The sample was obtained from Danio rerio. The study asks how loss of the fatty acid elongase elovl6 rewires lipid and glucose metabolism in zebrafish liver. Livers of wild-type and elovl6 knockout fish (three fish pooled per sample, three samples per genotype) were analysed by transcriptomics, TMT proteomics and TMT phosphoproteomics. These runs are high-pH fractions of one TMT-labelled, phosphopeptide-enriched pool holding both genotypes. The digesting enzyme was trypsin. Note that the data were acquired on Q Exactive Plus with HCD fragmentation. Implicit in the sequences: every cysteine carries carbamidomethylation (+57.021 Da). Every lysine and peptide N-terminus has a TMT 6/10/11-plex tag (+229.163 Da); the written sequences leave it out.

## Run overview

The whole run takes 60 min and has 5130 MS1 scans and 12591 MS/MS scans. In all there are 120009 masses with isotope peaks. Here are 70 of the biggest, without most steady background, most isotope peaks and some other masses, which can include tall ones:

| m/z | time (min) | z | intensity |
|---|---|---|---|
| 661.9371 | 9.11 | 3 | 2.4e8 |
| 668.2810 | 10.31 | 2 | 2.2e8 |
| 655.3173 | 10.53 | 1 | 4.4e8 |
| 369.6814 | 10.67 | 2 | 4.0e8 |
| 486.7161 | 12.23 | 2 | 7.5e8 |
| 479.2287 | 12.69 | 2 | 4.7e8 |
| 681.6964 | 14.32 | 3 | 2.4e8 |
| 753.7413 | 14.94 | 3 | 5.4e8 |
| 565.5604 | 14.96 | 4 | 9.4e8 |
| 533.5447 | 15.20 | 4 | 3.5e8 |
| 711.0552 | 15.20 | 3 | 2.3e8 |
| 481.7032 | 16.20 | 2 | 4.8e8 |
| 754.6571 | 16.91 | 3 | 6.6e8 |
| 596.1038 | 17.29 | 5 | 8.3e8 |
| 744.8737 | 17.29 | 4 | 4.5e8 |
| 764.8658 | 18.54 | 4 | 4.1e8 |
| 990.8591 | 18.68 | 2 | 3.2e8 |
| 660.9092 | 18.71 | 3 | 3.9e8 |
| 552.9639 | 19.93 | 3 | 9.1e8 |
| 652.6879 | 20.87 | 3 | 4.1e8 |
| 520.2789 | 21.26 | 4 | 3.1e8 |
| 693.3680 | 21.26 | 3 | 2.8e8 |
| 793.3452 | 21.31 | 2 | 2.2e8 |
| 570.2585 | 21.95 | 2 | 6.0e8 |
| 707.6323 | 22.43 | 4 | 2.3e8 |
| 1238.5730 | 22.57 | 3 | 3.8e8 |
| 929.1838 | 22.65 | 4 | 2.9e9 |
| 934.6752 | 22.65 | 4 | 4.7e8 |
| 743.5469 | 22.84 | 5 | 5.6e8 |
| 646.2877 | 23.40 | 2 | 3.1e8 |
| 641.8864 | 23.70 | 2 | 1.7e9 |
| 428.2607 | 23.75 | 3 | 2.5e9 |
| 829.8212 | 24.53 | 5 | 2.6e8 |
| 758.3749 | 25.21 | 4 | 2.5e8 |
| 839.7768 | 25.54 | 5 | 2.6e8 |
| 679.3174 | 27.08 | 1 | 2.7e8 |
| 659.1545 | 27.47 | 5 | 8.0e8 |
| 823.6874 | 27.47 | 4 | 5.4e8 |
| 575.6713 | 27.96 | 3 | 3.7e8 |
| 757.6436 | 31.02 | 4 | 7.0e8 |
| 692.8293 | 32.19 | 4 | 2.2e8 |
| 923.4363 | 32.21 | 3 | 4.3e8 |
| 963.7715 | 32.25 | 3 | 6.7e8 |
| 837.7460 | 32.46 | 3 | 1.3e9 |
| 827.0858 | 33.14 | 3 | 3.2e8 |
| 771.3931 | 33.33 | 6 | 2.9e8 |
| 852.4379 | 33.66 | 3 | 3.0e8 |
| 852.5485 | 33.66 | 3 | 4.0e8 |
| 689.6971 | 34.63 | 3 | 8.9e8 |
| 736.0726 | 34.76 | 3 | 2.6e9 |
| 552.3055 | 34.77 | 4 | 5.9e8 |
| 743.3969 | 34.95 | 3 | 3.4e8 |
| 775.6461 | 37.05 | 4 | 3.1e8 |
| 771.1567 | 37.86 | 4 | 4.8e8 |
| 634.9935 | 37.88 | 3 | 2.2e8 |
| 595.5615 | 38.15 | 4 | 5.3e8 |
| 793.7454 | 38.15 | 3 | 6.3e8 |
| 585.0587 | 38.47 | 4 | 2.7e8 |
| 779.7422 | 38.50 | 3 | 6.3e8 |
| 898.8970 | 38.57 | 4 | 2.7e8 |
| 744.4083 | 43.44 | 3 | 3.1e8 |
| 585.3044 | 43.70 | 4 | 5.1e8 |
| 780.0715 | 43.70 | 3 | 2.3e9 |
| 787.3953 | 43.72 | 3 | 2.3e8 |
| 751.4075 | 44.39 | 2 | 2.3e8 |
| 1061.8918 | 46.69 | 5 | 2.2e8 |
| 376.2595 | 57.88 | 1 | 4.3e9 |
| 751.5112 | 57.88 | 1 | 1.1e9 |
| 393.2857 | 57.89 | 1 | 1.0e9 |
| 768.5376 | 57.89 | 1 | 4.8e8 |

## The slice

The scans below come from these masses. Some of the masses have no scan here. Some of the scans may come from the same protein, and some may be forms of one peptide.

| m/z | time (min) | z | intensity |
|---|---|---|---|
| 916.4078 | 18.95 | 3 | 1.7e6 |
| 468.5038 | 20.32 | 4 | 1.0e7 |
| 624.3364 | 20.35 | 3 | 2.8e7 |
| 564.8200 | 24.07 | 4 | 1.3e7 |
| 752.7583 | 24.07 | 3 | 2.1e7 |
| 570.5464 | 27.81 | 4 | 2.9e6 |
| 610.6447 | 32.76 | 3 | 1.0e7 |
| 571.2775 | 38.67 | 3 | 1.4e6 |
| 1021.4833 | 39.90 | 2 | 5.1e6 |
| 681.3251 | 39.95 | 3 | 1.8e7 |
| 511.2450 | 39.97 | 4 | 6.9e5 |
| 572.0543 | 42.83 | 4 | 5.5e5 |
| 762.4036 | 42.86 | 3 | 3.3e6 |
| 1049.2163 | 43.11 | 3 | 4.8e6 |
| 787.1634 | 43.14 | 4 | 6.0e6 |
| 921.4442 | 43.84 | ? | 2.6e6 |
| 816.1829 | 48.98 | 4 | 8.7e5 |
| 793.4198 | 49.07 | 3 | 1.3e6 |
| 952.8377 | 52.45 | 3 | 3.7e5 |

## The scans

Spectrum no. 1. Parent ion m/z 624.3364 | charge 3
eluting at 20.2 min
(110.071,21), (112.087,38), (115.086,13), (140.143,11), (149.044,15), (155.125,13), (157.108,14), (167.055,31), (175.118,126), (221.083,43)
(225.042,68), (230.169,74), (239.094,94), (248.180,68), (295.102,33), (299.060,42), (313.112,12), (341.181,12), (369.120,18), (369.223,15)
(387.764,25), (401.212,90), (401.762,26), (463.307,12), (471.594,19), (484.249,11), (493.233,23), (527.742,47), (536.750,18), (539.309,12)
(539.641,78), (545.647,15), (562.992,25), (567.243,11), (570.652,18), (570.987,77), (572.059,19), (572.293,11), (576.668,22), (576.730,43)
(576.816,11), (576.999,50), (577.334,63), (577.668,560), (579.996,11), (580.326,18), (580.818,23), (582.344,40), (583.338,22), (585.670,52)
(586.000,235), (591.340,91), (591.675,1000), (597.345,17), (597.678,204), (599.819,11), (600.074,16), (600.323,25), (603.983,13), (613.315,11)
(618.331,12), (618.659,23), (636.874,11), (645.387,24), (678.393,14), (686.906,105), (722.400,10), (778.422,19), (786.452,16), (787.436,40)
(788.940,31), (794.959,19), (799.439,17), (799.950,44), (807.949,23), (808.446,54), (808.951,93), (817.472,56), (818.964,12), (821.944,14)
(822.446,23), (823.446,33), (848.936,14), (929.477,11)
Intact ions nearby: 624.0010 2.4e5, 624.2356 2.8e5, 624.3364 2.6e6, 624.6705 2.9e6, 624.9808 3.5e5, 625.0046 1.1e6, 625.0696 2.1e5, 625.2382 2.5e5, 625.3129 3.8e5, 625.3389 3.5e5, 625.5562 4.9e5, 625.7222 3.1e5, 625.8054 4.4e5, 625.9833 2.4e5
What it could be:
1. TNKPSFRT[Phospho]PER	0.95
Annotated peaks: Imm-R-17 112.087, y(1)-18 157.108, y(1) 175.118, intact tag 230.169, y(3) 401.212, b(3)^2 401.762, y(4)-98 484.249, prec-98^3 591.675, prec-18^3 618.331, prec-17^3 618.659, b(7)-17^2 636.874, b(7)^2 645.387, b(8)-98^2 686.906, b(10)-98^2 799.950, b(10)^2 848.936

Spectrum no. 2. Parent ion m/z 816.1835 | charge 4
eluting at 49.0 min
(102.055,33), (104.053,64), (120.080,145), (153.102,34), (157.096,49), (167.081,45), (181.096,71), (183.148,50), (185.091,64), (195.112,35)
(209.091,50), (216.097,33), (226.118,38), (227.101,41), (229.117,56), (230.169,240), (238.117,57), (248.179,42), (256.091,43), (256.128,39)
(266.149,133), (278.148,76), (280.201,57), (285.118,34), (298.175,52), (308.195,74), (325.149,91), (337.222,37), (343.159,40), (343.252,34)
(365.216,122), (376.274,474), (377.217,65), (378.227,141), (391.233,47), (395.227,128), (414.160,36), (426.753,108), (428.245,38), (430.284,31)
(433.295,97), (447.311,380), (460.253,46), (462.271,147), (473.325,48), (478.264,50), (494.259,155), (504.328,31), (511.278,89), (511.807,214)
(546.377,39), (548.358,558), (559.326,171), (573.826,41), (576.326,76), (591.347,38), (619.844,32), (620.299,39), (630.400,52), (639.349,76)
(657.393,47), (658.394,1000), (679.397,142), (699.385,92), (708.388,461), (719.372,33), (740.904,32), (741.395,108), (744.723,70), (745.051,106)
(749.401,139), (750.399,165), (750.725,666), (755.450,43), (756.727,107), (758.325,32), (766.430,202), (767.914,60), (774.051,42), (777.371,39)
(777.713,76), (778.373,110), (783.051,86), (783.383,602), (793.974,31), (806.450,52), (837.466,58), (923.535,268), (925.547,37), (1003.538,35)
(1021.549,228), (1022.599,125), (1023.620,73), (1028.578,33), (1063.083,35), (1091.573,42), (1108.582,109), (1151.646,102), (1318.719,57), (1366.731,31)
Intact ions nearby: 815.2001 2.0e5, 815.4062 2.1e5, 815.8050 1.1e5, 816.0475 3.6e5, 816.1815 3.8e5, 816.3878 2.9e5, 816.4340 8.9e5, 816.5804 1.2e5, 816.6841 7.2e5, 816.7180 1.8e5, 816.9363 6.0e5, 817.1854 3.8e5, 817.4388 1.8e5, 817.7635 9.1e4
What it could be:
1. LSEVPPAVESGAS[Phospho]VITPPISPSASMTAK	0.60
2. LSEVPPAVESGASVIT[Phospho]PPISPSASMTAK	0.20
3. LSEVPPAVES[Phospho]GASVITPPISPSASMTAK	0.20
Localization is not certain.
Annotated peaks, assuming the first: Imm-E 102.055, Imm-M 104.053, internal SP-28 157.096, internal SP-18 167.081, internal SP 185.091, internal PP 195.112, internal SGA 216.097, internal EV 229.117, intact tag 230.169, internal PSA-18 238.117, internal PSA 256.128, internal PPA 266.149, internal PIS 298.175, internal PPI 308.195, internal SPSA 343.159, b(1) 343.252, internal VPPA 365.216, y(1) 376.274, internal PPIS 395.227, b(2) 430.284, y(2) 447.311, internal PPAVE 494.259, y(8)^2 511.278, y(3) 548.358, b(3) 559.326, a(4) 630.400, b(4) 658.394, y(4) 679.397, y(12)-18^2 699.385, y(12)^2 708.388, y(5)-17 749.401, y(13)-17^2 750.399, b(5) 755.450, y(5) 766.430, y(14)-18^2 806.450, y(6) 837.466, b(7) 923.535, y(8)-18 1003.538, y(8) 1021.549, b(8) 1022.599, y(9) 1108.582, b(9) 1151.646, y(11) 1318.719, b(12) 1366.731

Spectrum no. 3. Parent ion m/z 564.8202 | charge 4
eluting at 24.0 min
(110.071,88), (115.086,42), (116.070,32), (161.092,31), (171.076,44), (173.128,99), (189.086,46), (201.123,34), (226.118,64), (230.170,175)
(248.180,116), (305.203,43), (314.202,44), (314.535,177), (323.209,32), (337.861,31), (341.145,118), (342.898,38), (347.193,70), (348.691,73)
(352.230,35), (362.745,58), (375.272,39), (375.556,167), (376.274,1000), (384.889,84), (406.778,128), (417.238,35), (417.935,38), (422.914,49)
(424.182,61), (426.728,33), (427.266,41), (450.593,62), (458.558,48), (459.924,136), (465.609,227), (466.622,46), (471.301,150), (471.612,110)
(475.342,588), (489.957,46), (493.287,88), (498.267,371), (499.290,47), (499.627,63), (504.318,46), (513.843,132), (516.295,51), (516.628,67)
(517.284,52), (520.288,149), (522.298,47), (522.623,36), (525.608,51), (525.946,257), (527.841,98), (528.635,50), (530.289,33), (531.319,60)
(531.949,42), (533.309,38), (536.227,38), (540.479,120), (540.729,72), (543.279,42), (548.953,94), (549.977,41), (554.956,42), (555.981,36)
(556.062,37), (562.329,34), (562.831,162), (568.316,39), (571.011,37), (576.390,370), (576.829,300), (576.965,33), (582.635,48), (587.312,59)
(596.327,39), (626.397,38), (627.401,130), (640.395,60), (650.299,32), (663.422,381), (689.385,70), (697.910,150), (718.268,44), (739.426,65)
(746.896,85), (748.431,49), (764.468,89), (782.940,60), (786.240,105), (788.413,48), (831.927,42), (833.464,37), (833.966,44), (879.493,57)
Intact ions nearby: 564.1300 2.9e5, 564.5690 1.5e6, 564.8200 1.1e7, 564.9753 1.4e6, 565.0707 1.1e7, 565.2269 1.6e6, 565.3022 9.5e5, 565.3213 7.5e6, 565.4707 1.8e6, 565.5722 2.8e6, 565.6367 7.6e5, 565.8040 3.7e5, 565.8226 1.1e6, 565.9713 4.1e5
What it could be:
1. RKS[Phospho]ELPQDTSTVK	0.99
Annotated peaks: internal TS-28 161.092, internal TS-18 171.076, internal TV-28 173.128, internal TS 189.086, internal TV 201.123, internal PQ 226.118, intact tag 230.170, y(4)-18^2 323.209, internal PQD 341.145, b(4)^3 347.193, y(1) 376.274, b(5)^3 384.889, b(3)-98^2 406.778, b(6)^3 417.238, b(7)^3 459.924, b(4)-98^2 471.301, y(2) 475.342, b(8)^3 498.267, b(4)^2 520.288, b(5)-98^2 527.841, b(9)^3 531.949, b(5)-17^2 568.316, y(3) 576.390, b(5)^2 576.829, b(7)-98^2 640.395, y(4) 663.422, b(7)^2 689.385, b(8)-98^2 697.910, b(8)^2 746.896, b(9)-98^2 748.431, y(5) 764.468, b(9)-18^2 788.413, b(10)-18^2 831.927, y(6) 879.493

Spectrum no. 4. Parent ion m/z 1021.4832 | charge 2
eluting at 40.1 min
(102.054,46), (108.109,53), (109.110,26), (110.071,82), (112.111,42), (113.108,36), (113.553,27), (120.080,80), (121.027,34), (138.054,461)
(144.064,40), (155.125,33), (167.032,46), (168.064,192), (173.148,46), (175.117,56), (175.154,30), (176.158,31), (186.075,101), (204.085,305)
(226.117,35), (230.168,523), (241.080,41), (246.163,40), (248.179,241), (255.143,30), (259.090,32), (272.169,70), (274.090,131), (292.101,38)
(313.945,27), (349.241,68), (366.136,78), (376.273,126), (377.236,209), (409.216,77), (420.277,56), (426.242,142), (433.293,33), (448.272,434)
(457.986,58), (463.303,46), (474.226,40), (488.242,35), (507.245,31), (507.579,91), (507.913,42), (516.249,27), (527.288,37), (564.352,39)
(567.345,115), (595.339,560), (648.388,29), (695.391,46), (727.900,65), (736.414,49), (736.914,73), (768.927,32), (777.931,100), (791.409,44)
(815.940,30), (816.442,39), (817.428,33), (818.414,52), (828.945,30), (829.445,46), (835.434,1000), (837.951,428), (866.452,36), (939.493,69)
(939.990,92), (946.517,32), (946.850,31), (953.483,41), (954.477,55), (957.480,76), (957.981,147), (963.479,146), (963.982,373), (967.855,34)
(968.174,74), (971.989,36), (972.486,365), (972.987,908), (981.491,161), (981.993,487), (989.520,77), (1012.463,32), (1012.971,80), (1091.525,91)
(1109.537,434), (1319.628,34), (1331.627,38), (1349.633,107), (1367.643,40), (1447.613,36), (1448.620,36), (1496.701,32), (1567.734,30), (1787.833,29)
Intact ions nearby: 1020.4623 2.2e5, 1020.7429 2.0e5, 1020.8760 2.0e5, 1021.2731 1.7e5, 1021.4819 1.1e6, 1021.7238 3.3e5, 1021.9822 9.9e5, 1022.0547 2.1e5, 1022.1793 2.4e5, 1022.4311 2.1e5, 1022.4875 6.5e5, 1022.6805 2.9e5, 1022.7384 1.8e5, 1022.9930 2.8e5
What it could be:
1. FAFPSSSSS[Phospho]PPNTPGPR	0.75
2. FAFPSSSS[Phospho]SPPNTPGPR	0.20
Localization is not certain.
Annotated peaks, assuming the first: Imm-F 120.080, y(1) 175.117, intact tag 230.168, y(2)-17 255.143, y(2) 272.169, a(1) 349.241, b(1) 377.236, y(4)-17 409.216, a(2) 420.277, y(4) 426.242, b(2) 448.272, y(5) 527.288, a(3) 567.345, b(3) 595.339, y(8)-18 817.428, y(8)-17 818.414, y(8) 835.434, b(6) 866.452, b(7) 953.483, prec-98^2 972.486, prec-18^2 1012.463, b(9)-98 1109.537, y(14)-98 1349.633, y(14) 1447.613, y(14) 13C 1448.620, y(15)-98 1496.701, y(16)-98 1567.734

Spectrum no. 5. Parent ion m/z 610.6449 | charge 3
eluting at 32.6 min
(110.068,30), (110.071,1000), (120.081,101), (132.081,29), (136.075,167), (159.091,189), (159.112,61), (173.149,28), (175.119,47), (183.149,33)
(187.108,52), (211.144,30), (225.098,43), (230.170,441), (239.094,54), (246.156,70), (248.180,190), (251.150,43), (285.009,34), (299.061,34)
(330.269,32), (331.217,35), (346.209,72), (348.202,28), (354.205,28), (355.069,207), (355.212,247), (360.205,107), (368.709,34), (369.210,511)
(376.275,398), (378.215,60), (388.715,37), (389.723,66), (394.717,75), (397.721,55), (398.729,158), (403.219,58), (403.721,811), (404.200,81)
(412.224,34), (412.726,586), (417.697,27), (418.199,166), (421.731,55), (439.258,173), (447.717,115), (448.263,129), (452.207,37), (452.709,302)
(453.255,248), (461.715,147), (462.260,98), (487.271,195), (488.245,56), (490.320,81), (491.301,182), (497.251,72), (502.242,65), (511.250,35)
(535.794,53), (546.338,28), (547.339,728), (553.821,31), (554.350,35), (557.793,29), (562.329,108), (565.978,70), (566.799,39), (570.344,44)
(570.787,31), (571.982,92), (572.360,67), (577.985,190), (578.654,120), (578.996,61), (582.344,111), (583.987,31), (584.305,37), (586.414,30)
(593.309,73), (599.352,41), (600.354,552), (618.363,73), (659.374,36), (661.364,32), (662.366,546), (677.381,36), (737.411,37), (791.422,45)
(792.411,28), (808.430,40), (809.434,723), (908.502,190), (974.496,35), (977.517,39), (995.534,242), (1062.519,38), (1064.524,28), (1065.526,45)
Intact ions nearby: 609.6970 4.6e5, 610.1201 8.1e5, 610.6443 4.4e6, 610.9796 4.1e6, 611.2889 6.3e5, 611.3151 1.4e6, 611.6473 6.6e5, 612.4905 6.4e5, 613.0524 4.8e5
What it could be:
1. TSS[Phospho]LHSVFDGNK	0.50
2. TS[Phospho]SLHSVFDGNK	0.45
Localization is not certain.
Annotated peaks, assuming the first: Imm-H 110.071, Imm-F 120.081, internal SV-28 159.112, internal SV 187.108, internal HS 225.098, intact tag 230.170, internal LH 251.150, b(1) 331.217, b(5)-98^2 369.210, y(1) 376.275, b(6)-98^2 412.726, b(5)^2 418.199, b(6)-18^2 452.709, b(6)^2 461.715, b(7)-98^2 462.260, b(3)-98 487.271, y(2) 490.320, b(7)-18^2 502.242, b(7)^2 511.250, b(8)-98^2 535.794, y(3) 547.339, y(8)-18^2 557.793, y(8)^2 566.799, prec-98^3 577.985, b(9)-98^2 593.309, b(4)-98 600.354, y(4) 662.366, b(5)-98 737.411, y(5)-18 791.422, y(5)-17 792.411, y(5) 809.434, y(6) 908.502, y(7)-18 977.517, y(7) 995.534

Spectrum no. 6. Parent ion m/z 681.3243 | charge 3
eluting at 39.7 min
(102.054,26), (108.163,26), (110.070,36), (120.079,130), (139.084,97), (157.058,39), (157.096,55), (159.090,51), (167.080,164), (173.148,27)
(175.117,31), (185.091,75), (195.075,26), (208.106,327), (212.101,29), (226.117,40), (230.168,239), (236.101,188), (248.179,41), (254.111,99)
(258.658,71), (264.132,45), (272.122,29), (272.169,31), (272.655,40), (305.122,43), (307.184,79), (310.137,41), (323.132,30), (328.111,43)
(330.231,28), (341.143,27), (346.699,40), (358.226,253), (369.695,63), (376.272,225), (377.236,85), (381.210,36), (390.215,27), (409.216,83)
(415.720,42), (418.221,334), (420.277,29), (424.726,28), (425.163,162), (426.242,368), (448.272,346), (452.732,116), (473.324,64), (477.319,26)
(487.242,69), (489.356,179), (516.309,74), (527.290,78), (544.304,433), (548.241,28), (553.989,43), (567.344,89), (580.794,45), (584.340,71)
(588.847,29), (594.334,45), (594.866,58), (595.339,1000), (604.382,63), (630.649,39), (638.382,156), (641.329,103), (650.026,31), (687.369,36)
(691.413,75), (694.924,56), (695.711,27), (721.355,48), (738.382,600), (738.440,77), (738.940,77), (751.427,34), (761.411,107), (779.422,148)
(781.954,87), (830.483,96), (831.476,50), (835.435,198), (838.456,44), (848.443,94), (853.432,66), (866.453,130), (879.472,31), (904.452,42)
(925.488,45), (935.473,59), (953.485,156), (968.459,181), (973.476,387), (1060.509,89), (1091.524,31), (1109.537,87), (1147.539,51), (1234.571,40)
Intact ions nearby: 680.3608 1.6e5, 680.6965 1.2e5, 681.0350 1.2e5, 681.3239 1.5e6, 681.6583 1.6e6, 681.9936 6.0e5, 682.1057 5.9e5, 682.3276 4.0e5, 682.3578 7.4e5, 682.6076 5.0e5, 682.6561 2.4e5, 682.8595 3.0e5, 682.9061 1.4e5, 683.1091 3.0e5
What it could be:
1. FAFPSSSSS[Phospho]PPNTPGPR	0.98
Annotated peaks: Imm-F 120.079, internal PS-28 157.096, internal PS-18 167.080, y(1) 175.117, internal PS 185.091, internal PN 212.101, intact tag 230.168, internal PSS-18 254.111, internal PSS 272.122, y(2) 272.169, y(7)^2 369.695, b(1) 377.236, y(4)-17 409.216, y(8)^2 418.221, a(2) 420.277, y(4) 426.242, b(2) 448.272, y(9)-98^2 452.732, y(5) 527.290, a(3) 567.344, b(3) 595.339, y(6) 641.329, y(7)-17 721.355, y(7) 738.382, a(5) 751.427, b(5)-18 761.411, b(5) 779.422, y(8) 835.435, a(6) 838.456, b(6)-18 848.443, b(6) 866.453, y(9)-98 904.452, a(7) 925.488, b(7)-18 935.473, b(7) 953.485, b(9)-98 1109.537

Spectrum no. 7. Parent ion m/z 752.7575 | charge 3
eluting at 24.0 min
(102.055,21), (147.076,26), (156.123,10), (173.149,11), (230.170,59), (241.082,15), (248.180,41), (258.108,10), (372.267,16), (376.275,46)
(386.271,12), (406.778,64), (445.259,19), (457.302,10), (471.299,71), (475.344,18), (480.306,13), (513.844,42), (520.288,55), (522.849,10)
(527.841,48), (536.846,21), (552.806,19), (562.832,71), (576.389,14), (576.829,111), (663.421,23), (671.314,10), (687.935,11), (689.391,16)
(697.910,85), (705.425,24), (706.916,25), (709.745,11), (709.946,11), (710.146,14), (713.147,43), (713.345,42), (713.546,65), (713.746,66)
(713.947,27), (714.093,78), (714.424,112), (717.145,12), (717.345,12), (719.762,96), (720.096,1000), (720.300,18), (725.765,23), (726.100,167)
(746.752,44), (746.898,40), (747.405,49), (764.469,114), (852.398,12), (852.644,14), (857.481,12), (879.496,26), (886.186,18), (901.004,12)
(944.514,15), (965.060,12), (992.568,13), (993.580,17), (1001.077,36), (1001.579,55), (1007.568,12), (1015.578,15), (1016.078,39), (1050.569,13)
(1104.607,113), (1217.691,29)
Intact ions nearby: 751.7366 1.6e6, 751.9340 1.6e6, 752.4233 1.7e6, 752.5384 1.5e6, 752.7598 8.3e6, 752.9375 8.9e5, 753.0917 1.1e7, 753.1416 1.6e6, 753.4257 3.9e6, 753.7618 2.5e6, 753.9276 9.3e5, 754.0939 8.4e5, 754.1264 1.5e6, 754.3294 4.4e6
The same neutral mass as scan 3, in a different charge state and at about the same time. The peaks in common include scan 3's b(7)^2, b(8)^2, y(1), y(2), y(3), y(4), y(5) and y(6).
What it could be:
1. RKS[Phospho]ELPQDTSTVK	0.99
Annotated peaks: Imm-E 102.055, intact tag 230.170, b(2)^2 372.267, y(1) 376.275, b(1) 386.271, b(3)-98^2 406.778, b(4)-98^2 471.299, y(2) 475.344, b(4)^2 520.288, b(5)-98^2 527.841, y(8)^2 552.806, y(3) 576.389, b(5)^2 576.829, y(4) 663.421, b(7)^2 689.391, b(8)-98^2 697.910, prec-98^3 720.096, prec-18^3 746.752, b(8)^2 746.898, b(8)^2 13C 747.405, y(5) 764.469, y(6) 879.496, y(8) 1104.607, y(9) 1217.691

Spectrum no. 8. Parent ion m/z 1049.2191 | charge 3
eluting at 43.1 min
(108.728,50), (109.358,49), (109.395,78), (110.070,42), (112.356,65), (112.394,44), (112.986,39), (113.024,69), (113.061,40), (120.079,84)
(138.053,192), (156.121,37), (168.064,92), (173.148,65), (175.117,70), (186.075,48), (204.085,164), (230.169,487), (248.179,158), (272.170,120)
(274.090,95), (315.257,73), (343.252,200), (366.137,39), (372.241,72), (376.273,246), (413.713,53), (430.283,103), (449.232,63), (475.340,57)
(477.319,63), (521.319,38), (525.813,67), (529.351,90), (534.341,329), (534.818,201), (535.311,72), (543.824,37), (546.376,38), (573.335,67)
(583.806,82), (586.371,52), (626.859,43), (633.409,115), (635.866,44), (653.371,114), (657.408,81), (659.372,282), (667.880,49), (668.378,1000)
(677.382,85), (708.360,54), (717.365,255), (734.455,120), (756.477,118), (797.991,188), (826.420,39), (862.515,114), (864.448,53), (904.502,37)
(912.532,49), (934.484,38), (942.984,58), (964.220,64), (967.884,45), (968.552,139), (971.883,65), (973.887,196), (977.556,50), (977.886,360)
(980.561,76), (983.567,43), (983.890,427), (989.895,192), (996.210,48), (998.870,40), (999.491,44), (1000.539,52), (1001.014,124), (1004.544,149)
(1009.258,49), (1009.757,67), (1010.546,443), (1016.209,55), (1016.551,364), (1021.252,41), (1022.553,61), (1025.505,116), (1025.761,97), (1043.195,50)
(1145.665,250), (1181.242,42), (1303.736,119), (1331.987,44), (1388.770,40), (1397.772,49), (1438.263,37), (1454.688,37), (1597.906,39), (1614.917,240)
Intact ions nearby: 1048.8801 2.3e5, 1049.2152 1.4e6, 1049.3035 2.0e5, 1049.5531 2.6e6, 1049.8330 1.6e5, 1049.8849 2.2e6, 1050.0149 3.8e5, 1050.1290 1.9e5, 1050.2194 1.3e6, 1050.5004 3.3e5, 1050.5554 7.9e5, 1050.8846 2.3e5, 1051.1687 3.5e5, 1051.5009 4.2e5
What it could be:
1. LSVGAVS[Phospho]SRPST[Phospho]PTLGTPSVQTVGTK	0.50
2. LSVGAVSS[Phospho]RPST[Phospho]PTLGTPSVQTVGTK	0.40
Localization is not certain.
Annotated peaks, assuming the first: intact tag 230.169, a(1) 315.257, b(1) 343.252, y(1) 376.273, b(2) 430.283, y(2) 477.319, b(3) 529.351, y(3) 534.341, b(9)-98^2 534.818, y(9)^2 573.335, b(9)^2 583.806, b(4) 586.371, b(11)-98^2 626.859, y(4) 633.409, b(5) 657.408, b(12)-98^2 717.365, y(5) 734.455, b(6) 756.477, y(6) 862.515, b(8)-98 912.532, prec-98^3 1016.551, prec-18^3 1043.195, y(9) 1145.665, y(11) 1303.736, y(14) 1614.917

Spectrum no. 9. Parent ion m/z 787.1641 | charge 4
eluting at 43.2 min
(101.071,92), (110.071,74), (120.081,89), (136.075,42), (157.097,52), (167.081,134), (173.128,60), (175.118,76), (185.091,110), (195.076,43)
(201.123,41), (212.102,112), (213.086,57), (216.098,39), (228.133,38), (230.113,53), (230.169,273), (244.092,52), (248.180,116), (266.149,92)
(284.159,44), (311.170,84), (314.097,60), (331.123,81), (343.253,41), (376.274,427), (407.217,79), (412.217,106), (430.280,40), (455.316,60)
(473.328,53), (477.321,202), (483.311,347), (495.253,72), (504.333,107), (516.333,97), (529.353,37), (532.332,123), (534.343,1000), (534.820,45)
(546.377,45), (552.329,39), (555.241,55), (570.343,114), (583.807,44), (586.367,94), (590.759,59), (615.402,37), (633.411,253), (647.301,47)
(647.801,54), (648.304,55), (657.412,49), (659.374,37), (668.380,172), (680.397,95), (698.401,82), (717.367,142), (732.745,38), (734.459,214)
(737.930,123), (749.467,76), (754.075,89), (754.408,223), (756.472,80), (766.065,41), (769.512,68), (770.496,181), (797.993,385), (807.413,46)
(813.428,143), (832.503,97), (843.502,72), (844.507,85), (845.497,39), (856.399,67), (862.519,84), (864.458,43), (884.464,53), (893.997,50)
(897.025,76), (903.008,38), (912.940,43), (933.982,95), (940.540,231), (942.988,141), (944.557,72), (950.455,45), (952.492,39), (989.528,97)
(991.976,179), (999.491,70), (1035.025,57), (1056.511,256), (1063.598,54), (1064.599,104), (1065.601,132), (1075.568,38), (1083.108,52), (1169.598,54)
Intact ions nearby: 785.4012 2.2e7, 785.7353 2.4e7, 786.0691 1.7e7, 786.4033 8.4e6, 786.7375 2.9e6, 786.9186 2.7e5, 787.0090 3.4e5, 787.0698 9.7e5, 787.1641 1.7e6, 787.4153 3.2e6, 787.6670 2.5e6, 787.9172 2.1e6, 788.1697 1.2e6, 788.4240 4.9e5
What it could be:
1. LSVGAVSS[Phospho]RPST[Phospho]PTLGTPSVQTVGTK	0.45
2. LSVGAVS[Phospho]SRPST[Phospho]PTLGTPSVQTVGTK	0.20
3. LSVGAVSS[Phospho]RPS[Phospho]TPTLGTPSVQTVGTK	0.20
4. LSVGAVS[Phospho]SRPS[Phospho]TPTLGTPSVQTVGTK	0.10
Localization is not certain.
Annotated peaks, assuming the first: Imm-Q 101.071, internal VGA 228.133, intact tag 230.169, internal PSV-18 266.149, internal PSV 284.159, b(1) 343.253, y(1) 376.274, internal PSVQ 412.217, b(2) 430.280, y(2) 477.321, y(3)-18 516.333, b(3) 529.353, y(3) 534.343, b(9)-98^2 534.820, b(9)^2 583.807, b(4) 586.367, y(4)-18 615.402, y(4) 633.411, b(5) 657.412, b(12)-98^2 717.367, y(5) 734.459, b(6) 756.472, b(7) 843.502, y(6)-18 844.507, y(6)-17 845.497, b(14)-18^2 856.399, y(6) 862.519, b(15)-18^2 912.940, y(7)-17 944.557, b(16)^2 950.455, b(17)-18^2 991.976

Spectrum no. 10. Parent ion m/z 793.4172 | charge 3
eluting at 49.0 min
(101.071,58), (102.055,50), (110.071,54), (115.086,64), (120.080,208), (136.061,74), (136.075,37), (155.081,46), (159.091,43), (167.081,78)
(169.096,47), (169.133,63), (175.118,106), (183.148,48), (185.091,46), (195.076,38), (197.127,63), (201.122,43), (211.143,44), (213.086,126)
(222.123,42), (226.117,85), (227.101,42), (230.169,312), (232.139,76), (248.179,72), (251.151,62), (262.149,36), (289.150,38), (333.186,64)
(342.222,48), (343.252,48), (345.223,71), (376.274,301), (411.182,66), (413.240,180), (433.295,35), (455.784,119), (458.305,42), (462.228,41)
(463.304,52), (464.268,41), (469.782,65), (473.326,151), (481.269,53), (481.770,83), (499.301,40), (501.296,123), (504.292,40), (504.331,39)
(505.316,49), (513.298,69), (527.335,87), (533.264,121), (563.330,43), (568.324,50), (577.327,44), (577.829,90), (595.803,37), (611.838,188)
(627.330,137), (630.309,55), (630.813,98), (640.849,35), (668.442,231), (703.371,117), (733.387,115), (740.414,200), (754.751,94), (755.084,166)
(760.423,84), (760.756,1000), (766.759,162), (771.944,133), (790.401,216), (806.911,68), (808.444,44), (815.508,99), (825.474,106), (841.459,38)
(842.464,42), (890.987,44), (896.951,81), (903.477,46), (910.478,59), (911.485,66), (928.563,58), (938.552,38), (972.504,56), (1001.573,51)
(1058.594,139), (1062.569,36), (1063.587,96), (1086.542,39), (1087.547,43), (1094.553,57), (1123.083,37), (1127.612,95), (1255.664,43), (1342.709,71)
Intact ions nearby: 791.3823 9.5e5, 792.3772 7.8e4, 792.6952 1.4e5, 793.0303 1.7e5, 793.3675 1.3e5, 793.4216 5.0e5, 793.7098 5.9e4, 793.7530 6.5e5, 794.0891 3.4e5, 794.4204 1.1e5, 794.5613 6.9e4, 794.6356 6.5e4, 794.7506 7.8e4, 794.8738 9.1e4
What it could be:
1. RDPLNISQS[Phospho]GGEFPLILGR	0.90
2. RDPLNIS[Phospho]QSGGEFPLILGR	0.05
Localization is not certain.
Annotated peaks, assuming the first: Imm-Q 101.071, Imm-E 102.055, Imm-F 120.080, y(1) 175.118, intact tag 230.169, y(2) 232.139, b(2)^2 251.151, y(3) 345.223, b(5)^2 413.240, y(4) 458.305, y(8)-17^2 464.268, b(6)^2 469.782, b(2) 501.296, b(7)-18^2 504.292, b(7)^2 513.298, b(8)-18^2 568.324, b(8)^2 577.327, b(9)-98^2 611.838, y(6) 668.442, b(12)-98^2 733.387, prec-98^3 760.756, b(13)-98^2 806.911, b(5)-17 808.444, y(7) 815.508, b(5) 825.474, b(6) 938.552, y(9) 1001.573, y(10) 1058.594, y(11)-98 1127.612, y(12)-98 1255.664, y(13)-98 1342.709

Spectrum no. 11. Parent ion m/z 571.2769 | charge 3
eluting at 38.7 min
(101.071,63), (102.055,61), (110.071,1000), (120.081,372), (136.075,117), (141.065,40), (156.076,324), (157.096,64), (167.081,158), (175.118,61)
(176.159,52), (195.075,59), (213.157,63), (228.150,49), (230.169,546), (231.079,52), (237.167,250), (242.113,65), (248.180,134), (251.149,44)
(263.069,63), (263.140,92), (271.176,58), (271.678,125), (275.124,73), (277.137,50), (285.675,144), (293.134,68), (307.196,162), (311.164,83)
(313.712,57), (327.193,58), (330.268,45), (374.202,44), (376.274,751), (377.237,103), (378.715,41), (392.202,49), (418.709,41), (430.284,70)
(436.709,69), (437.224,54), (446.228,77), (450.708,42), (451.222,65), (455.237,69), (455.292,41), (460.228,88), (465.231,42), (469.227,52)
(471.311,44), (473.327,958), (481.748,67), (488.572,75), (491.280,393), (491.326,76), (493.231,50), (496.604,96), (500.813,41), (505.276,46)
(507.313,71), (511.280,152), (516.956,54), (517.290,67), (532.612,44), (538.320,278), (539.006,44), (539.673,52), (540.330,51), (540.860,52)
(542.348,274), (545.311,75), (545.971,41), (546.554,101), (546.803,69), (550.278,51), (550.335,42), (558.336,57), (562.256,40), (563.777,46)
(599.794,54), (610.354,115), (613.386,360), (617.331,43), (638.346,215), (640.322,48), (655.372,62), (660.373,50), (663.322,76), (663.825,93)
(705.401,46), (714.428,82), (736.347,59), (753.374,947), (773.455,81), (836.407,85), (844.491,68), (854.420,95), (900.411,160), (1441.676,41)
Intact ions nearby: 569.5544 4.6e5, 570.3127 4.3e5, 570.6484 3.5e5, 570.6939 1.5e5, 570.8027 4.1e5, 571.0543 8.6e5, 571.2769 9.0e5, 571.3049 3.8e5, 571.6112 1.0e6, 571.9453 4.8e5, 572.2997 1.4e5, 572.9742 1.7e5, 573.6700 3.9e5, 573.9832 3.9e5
What it could be:
1. FNFDM[Oxidation]TAS[Phospho]PK	0.99
Annotated peaks: Imm-F 120.081, intact tag 230.169, y(2)^2 237.167, internal DM[Oxidation] 263.069, y(3)-98^2 271.678, y(4)-98^2 307.196, y(1) 376.274, b(1) 377.237, y(2) 473.327, b(2) 491.280, y(3)-98 542.348, a(3) 610.354, y(4)-98 613.386, b(3) 638.346, y(3) 640.322, y(5)-98 714.428, b(4)-17 736.347, b(4) 753.374, b(5)-64 836.407, b(5) 900.411

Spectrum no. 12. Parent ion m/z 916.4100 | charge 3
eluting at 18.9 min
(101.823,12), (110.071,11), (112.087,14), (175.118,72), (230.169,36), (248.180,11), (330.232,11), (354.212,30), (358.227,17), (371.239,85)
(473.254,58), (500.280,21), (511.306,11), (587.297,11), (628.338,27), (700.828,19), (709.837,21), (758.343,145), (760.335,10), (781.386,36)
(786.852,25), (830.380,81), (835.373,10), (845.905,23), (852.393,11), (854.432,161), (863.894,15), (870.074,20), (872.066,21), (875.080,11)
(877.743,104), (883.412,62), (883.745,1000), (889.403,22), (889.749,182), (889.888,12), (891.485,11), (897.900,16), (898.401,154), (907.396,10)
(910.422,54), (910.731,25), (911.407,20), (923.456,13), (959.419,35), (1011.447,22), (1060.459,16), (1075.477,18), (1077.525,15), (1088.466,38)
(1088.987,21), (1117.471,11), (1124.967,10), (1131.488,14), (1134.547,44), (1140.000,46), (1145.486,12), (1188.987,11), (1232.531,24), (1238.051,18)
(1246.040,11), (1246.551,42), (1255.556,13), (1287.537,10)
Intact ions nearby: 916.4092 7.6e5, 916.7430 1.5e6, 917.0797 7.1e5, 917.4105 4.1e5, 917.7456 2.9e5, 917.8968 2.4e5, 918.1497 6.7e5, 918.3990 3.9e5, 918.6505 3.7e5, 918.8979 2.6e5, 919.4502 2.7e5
What it could be:
1. QDNQDEEGVRDGPGS[Phospho]PEQEPVR	0.99
Annotated peaks: Imm-R-17 112.087, y(1) 175.118, intact tag 230.169, a(1) 330.232, y(3)-17 354.212, b(1) 358.227, y(3) 371.239, b(2) 473.254, y(4) 500.280, b(3) 587.297, y(5) 628.338, b(10)^2 700.828, b(11)^2 758.343, y(15)-98^2 781.386, b(12)^2 786.852, b(5) 830.380, b(13)^2 835.373, y(16)-98^2 845.905, y(7) 854.432, b(14)^2 863.894, prec-98^3 883.745, b(15)-98^2 898.401, prec-17^3 910.731, y(8)-98 923.456, b(6) 959.419, b(17)-98^2 1011.447, b(18)-98^2 1075.477, y(10)-98 1077.525, b(7) 1088.466, y(20)-98^2 1088.987, y(11)-98 1134.547, b(19)-98^2 1140.000, b(8) 1145.486, b(19)^2 1188.987, y(11) 1232.531, b(21)-98^2 1238.051

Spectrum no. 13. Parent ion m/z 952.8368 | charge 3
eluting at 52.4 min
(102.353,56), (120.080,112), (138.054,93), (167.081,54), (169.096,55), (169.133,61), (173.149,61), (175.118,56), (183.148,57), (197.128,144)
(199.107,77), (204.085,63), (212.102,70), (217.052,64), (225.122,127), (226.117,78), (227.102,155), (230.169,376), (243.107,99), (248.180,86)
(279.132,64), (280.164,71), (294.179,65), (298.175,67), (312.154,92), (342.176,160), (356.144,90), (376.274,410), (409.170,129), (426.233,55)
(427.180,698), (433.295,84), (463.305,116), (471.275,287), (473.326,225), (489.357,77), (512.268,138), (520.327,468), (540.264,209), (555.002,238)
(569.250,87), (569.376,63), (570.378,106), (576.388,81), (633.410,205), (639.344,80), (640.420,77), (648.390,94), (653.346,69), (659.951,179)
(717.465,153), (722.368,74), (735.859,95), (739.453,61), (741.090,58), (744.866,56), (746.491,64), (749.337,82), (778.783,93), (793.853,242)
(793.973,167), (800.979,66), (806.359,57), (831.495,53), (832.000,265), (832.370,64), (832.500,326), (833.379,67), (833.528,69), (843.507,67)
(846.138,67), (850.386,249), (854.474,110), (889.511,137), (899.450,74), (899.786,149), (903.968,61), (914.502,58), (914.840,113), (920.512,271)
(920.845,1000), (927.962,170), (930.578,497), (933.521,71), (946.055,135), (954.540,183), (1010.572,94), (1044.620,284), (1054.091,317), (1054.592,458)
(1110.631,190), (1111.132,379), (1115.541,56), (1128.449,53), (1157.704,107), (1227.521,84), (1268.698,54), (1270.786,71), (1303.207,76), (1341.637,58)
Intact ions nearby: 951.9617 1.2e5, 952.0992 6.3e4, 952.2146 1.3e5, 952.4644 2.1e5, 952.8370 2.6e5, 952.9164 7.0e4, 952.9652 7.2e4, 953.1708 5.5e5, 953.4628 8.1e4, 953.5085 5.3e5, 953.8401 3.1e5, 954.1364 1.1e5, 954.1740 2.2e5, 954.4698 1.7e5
What it could be:
1. SAT[Phospho]PTT[Phospho]PTVQNVLINPSLIGSK	0.65
2. SAT[Phospho]PT[Phospho]TPTVQNVLINPSLIGSK	0.25
3. S[Phospho]ATPTT[Phospho]PTVQNVLINPSLIGSK	0.05
Localization is not certain.
Annotated peaks, assuming the first: intact tag 230.169, internal PTV-18 280.164, internal PTV 298.175, internal VQN 342.176, y(1) 376.274, internal PTVQ 426.233, y(2) 463.305, b(3)-98 471.275, y(3) 520.327, b(3) 569.250, y(4) 633.410, internal PTVQNV 639.344, y(5) 746.491, b(5)-18 749.337, y(6) 833.528, b(6)-98 850.386, y(7) 930.578, y(16)-18^2 946.055, y(8) 1044.620, b(8)-18 1128.449, y(9) 1157.704, b(9)-18 1227.521, y(10) 1270.786

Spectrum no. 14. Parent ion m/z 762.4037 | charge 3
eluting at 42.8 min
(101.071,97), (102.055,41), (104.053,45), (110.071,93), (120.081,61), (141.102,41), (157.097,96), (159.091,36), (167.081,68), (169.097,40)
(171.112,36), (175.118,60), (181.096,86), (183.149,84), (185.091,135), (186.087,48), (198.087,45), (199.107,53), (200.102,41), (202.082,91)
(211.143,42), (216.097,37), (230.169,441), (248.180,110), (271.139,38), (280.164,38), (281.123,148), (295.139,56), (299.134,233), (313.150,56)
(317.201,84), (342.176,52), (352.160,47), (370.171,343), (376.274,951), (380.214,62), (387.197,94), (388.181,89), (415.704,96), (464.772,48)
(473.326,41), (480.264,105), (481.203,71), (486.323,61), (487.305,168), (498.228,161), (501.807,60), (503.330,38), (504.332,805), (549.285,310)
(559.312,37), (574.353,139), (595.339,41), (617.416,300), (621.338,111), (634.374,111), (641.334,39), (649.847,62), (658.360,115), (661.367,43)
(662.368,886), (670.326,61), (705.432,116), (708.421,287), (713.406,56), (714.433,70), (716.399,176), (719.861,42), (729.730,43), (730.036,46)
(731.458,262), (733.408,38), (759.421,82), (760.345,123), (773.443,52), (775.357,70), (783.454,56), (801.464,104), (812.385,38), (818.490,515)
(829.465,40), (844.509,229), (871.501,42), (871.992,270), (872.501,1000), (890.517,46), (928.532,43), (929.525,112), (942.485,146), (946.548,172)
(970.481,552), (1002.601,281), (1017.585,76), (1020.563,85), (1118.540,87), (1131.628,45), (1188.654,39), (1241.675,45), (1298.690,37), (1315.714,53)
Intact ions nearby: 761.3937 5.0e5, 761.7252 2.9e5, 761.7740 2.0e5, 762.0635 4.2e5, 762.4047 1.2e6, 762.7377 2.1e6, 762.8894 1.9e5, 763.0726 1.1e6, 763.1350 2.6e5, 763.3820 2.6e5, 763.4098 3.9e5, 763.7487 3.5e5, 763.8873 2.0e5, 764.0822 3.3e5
What it could be:
1. SYS[Phospho]LPLPSNAQSNLQK	0.99
Annotated peaks: Imm-Q 101.071, internal PS-28 157.097, internal PS-18 167.081, internal LP-28 183.149, internal PS 185.091, internal NA 186.087, internal QS-18 198.087, internal AQ 200.102, internal SN 202.082, internal LP 211.143, internal QS 216.097, intact tag 230.169, internal PSN-18 281.123, internal PSN 299.134, b(1) 317.201, internal PSNA 370.171, y(1) 376.274, y(6)-18^2 464.772, b(2) 480.264, y(2)-18 486.323, y(2)-17 487.305, internal PSNAQ 498.228, y(2) 504.332, b(3)-98 549.285, y(3) 617.416, y(10)-17^2 649.847, y(10)^2 658.360, b(4)-98 662.368, y(4)-17 714.433, y(4) 731.458, b(5)-98 759.421, b(4) 760.345, y(5)-17 801.464, y(5) 818.490, b(6)-98 872.501, y(6)-18 928.532, y(6)-17 929.525, a(6) 942.485, y(6) 946.548, b(6) 970.481, y(7) 1017.585, y(8) 1131.628, b(10)-98 1241.675, y(10)-17 1298.690, y(10) 1315.714

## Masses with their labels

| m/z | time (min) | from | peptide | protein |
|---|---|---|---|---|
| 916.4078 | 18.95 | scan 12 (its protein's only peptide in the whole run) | QDNQDEEGVRDGPGS[Phospho]PEQEPVR | ccdc102a (rests on one peptide) |
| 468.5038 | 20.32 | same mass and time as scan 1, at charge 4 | TNKPSFRT[Phospho]PER | bmp2k |
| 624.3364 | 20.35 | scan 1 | TNKPSFRT[Phospho]PER | bmp2k |
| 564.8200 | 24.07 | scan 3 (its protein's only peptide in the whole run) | RKS[Phospho]ELPQDTSTVK | ppp2r5cb (rests on one peptide) |
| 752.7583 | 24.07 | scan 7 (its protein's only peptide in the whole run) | RKS[Phospho]ELPQDTSTVK | ppp2r5cb (rests on one peptide) |
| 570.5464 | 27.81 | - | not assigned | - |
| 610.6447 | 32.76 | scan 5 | TSS[Phospho]LHSVFDGNK (site uncertain) | bmp2k |
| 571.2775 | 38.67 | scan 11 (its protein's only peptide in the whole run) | FNFDM[Oxidation]TAS[Phospho]PK | prkcbp1l (rests on one peptide) |
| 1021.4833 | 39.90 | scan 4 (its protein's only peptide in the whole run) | FAFPSSSSS[Phospho]PPNTPGPR (site uncertain) | dgkza (rests on one peptide) |
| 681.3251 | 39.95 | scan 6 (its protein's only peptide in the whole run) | FAFPSSSSS[Phospho]PPNTPGPR | dgkza (rests on one peptide) |
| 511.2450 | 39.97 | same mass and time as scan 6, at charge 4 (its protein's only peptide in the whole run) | FAFPSSSSS[Phospho]PPNTPGPR | dgkza (rests on one peptide) |
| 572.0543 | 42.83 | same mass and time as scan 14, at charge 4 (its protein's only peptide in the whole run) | SYS[Phospho]LPLPSNAQSNLQK | RAS guanyl-releasing protein 2 (A0AC58G1U0) (rests on one peptide) |
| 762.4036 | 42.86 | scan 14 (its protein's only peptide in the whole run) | SYS[Phospho]LPLPSNAQSNLQK | RAS guanyl-releasing protein 2 (A0AC58G1U0) (rests on one peptide) |
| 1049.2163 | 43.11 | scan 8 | LSVGAVS[Phospho]SRPST[Phospho]PTLGTPSVQTVGTK (site uncertain) | taf9 |
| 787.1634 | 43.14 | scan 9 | LSVGAVSS[Phospho]RPST[Phospho]PTLGTPSVQTVGTK (site uncertain) | taf9 |
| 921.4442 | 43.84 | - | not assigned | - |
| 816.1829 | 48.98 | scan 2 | LSEVPPAVESGAS[Phospho]VITPPISPSASMTAK (site uncertain) | bmp2k |
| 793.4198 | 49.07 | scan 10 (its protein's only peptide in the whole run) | RDPLNISQS[Phospho]GGEFPLILGR (site uncertain) | rtn4ip1 (rests on one peptide) |
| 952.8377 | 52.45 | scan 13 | SAT[Phospho]PTT[Phospho]PTVQNVLINPSLIGSK (site uncertain) | taf9 |

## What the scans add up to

- Scans 1, 2 and 5: 3 peptides of non-specific serine/threonine protein kinase (bmp2k, A0A0R4IUS2). These scans cover residues 762-789, 938-948 and 1032-1043 of its 1081 residues.
- Scans 8, 9 and 13: 2 peptides of TAF9 RNA polymerase II, TATA box-binding protein (TBP)-associated factor (taf9, F1QDT4). These scans cover residues 143-168 and 194-215 of its 248 residues.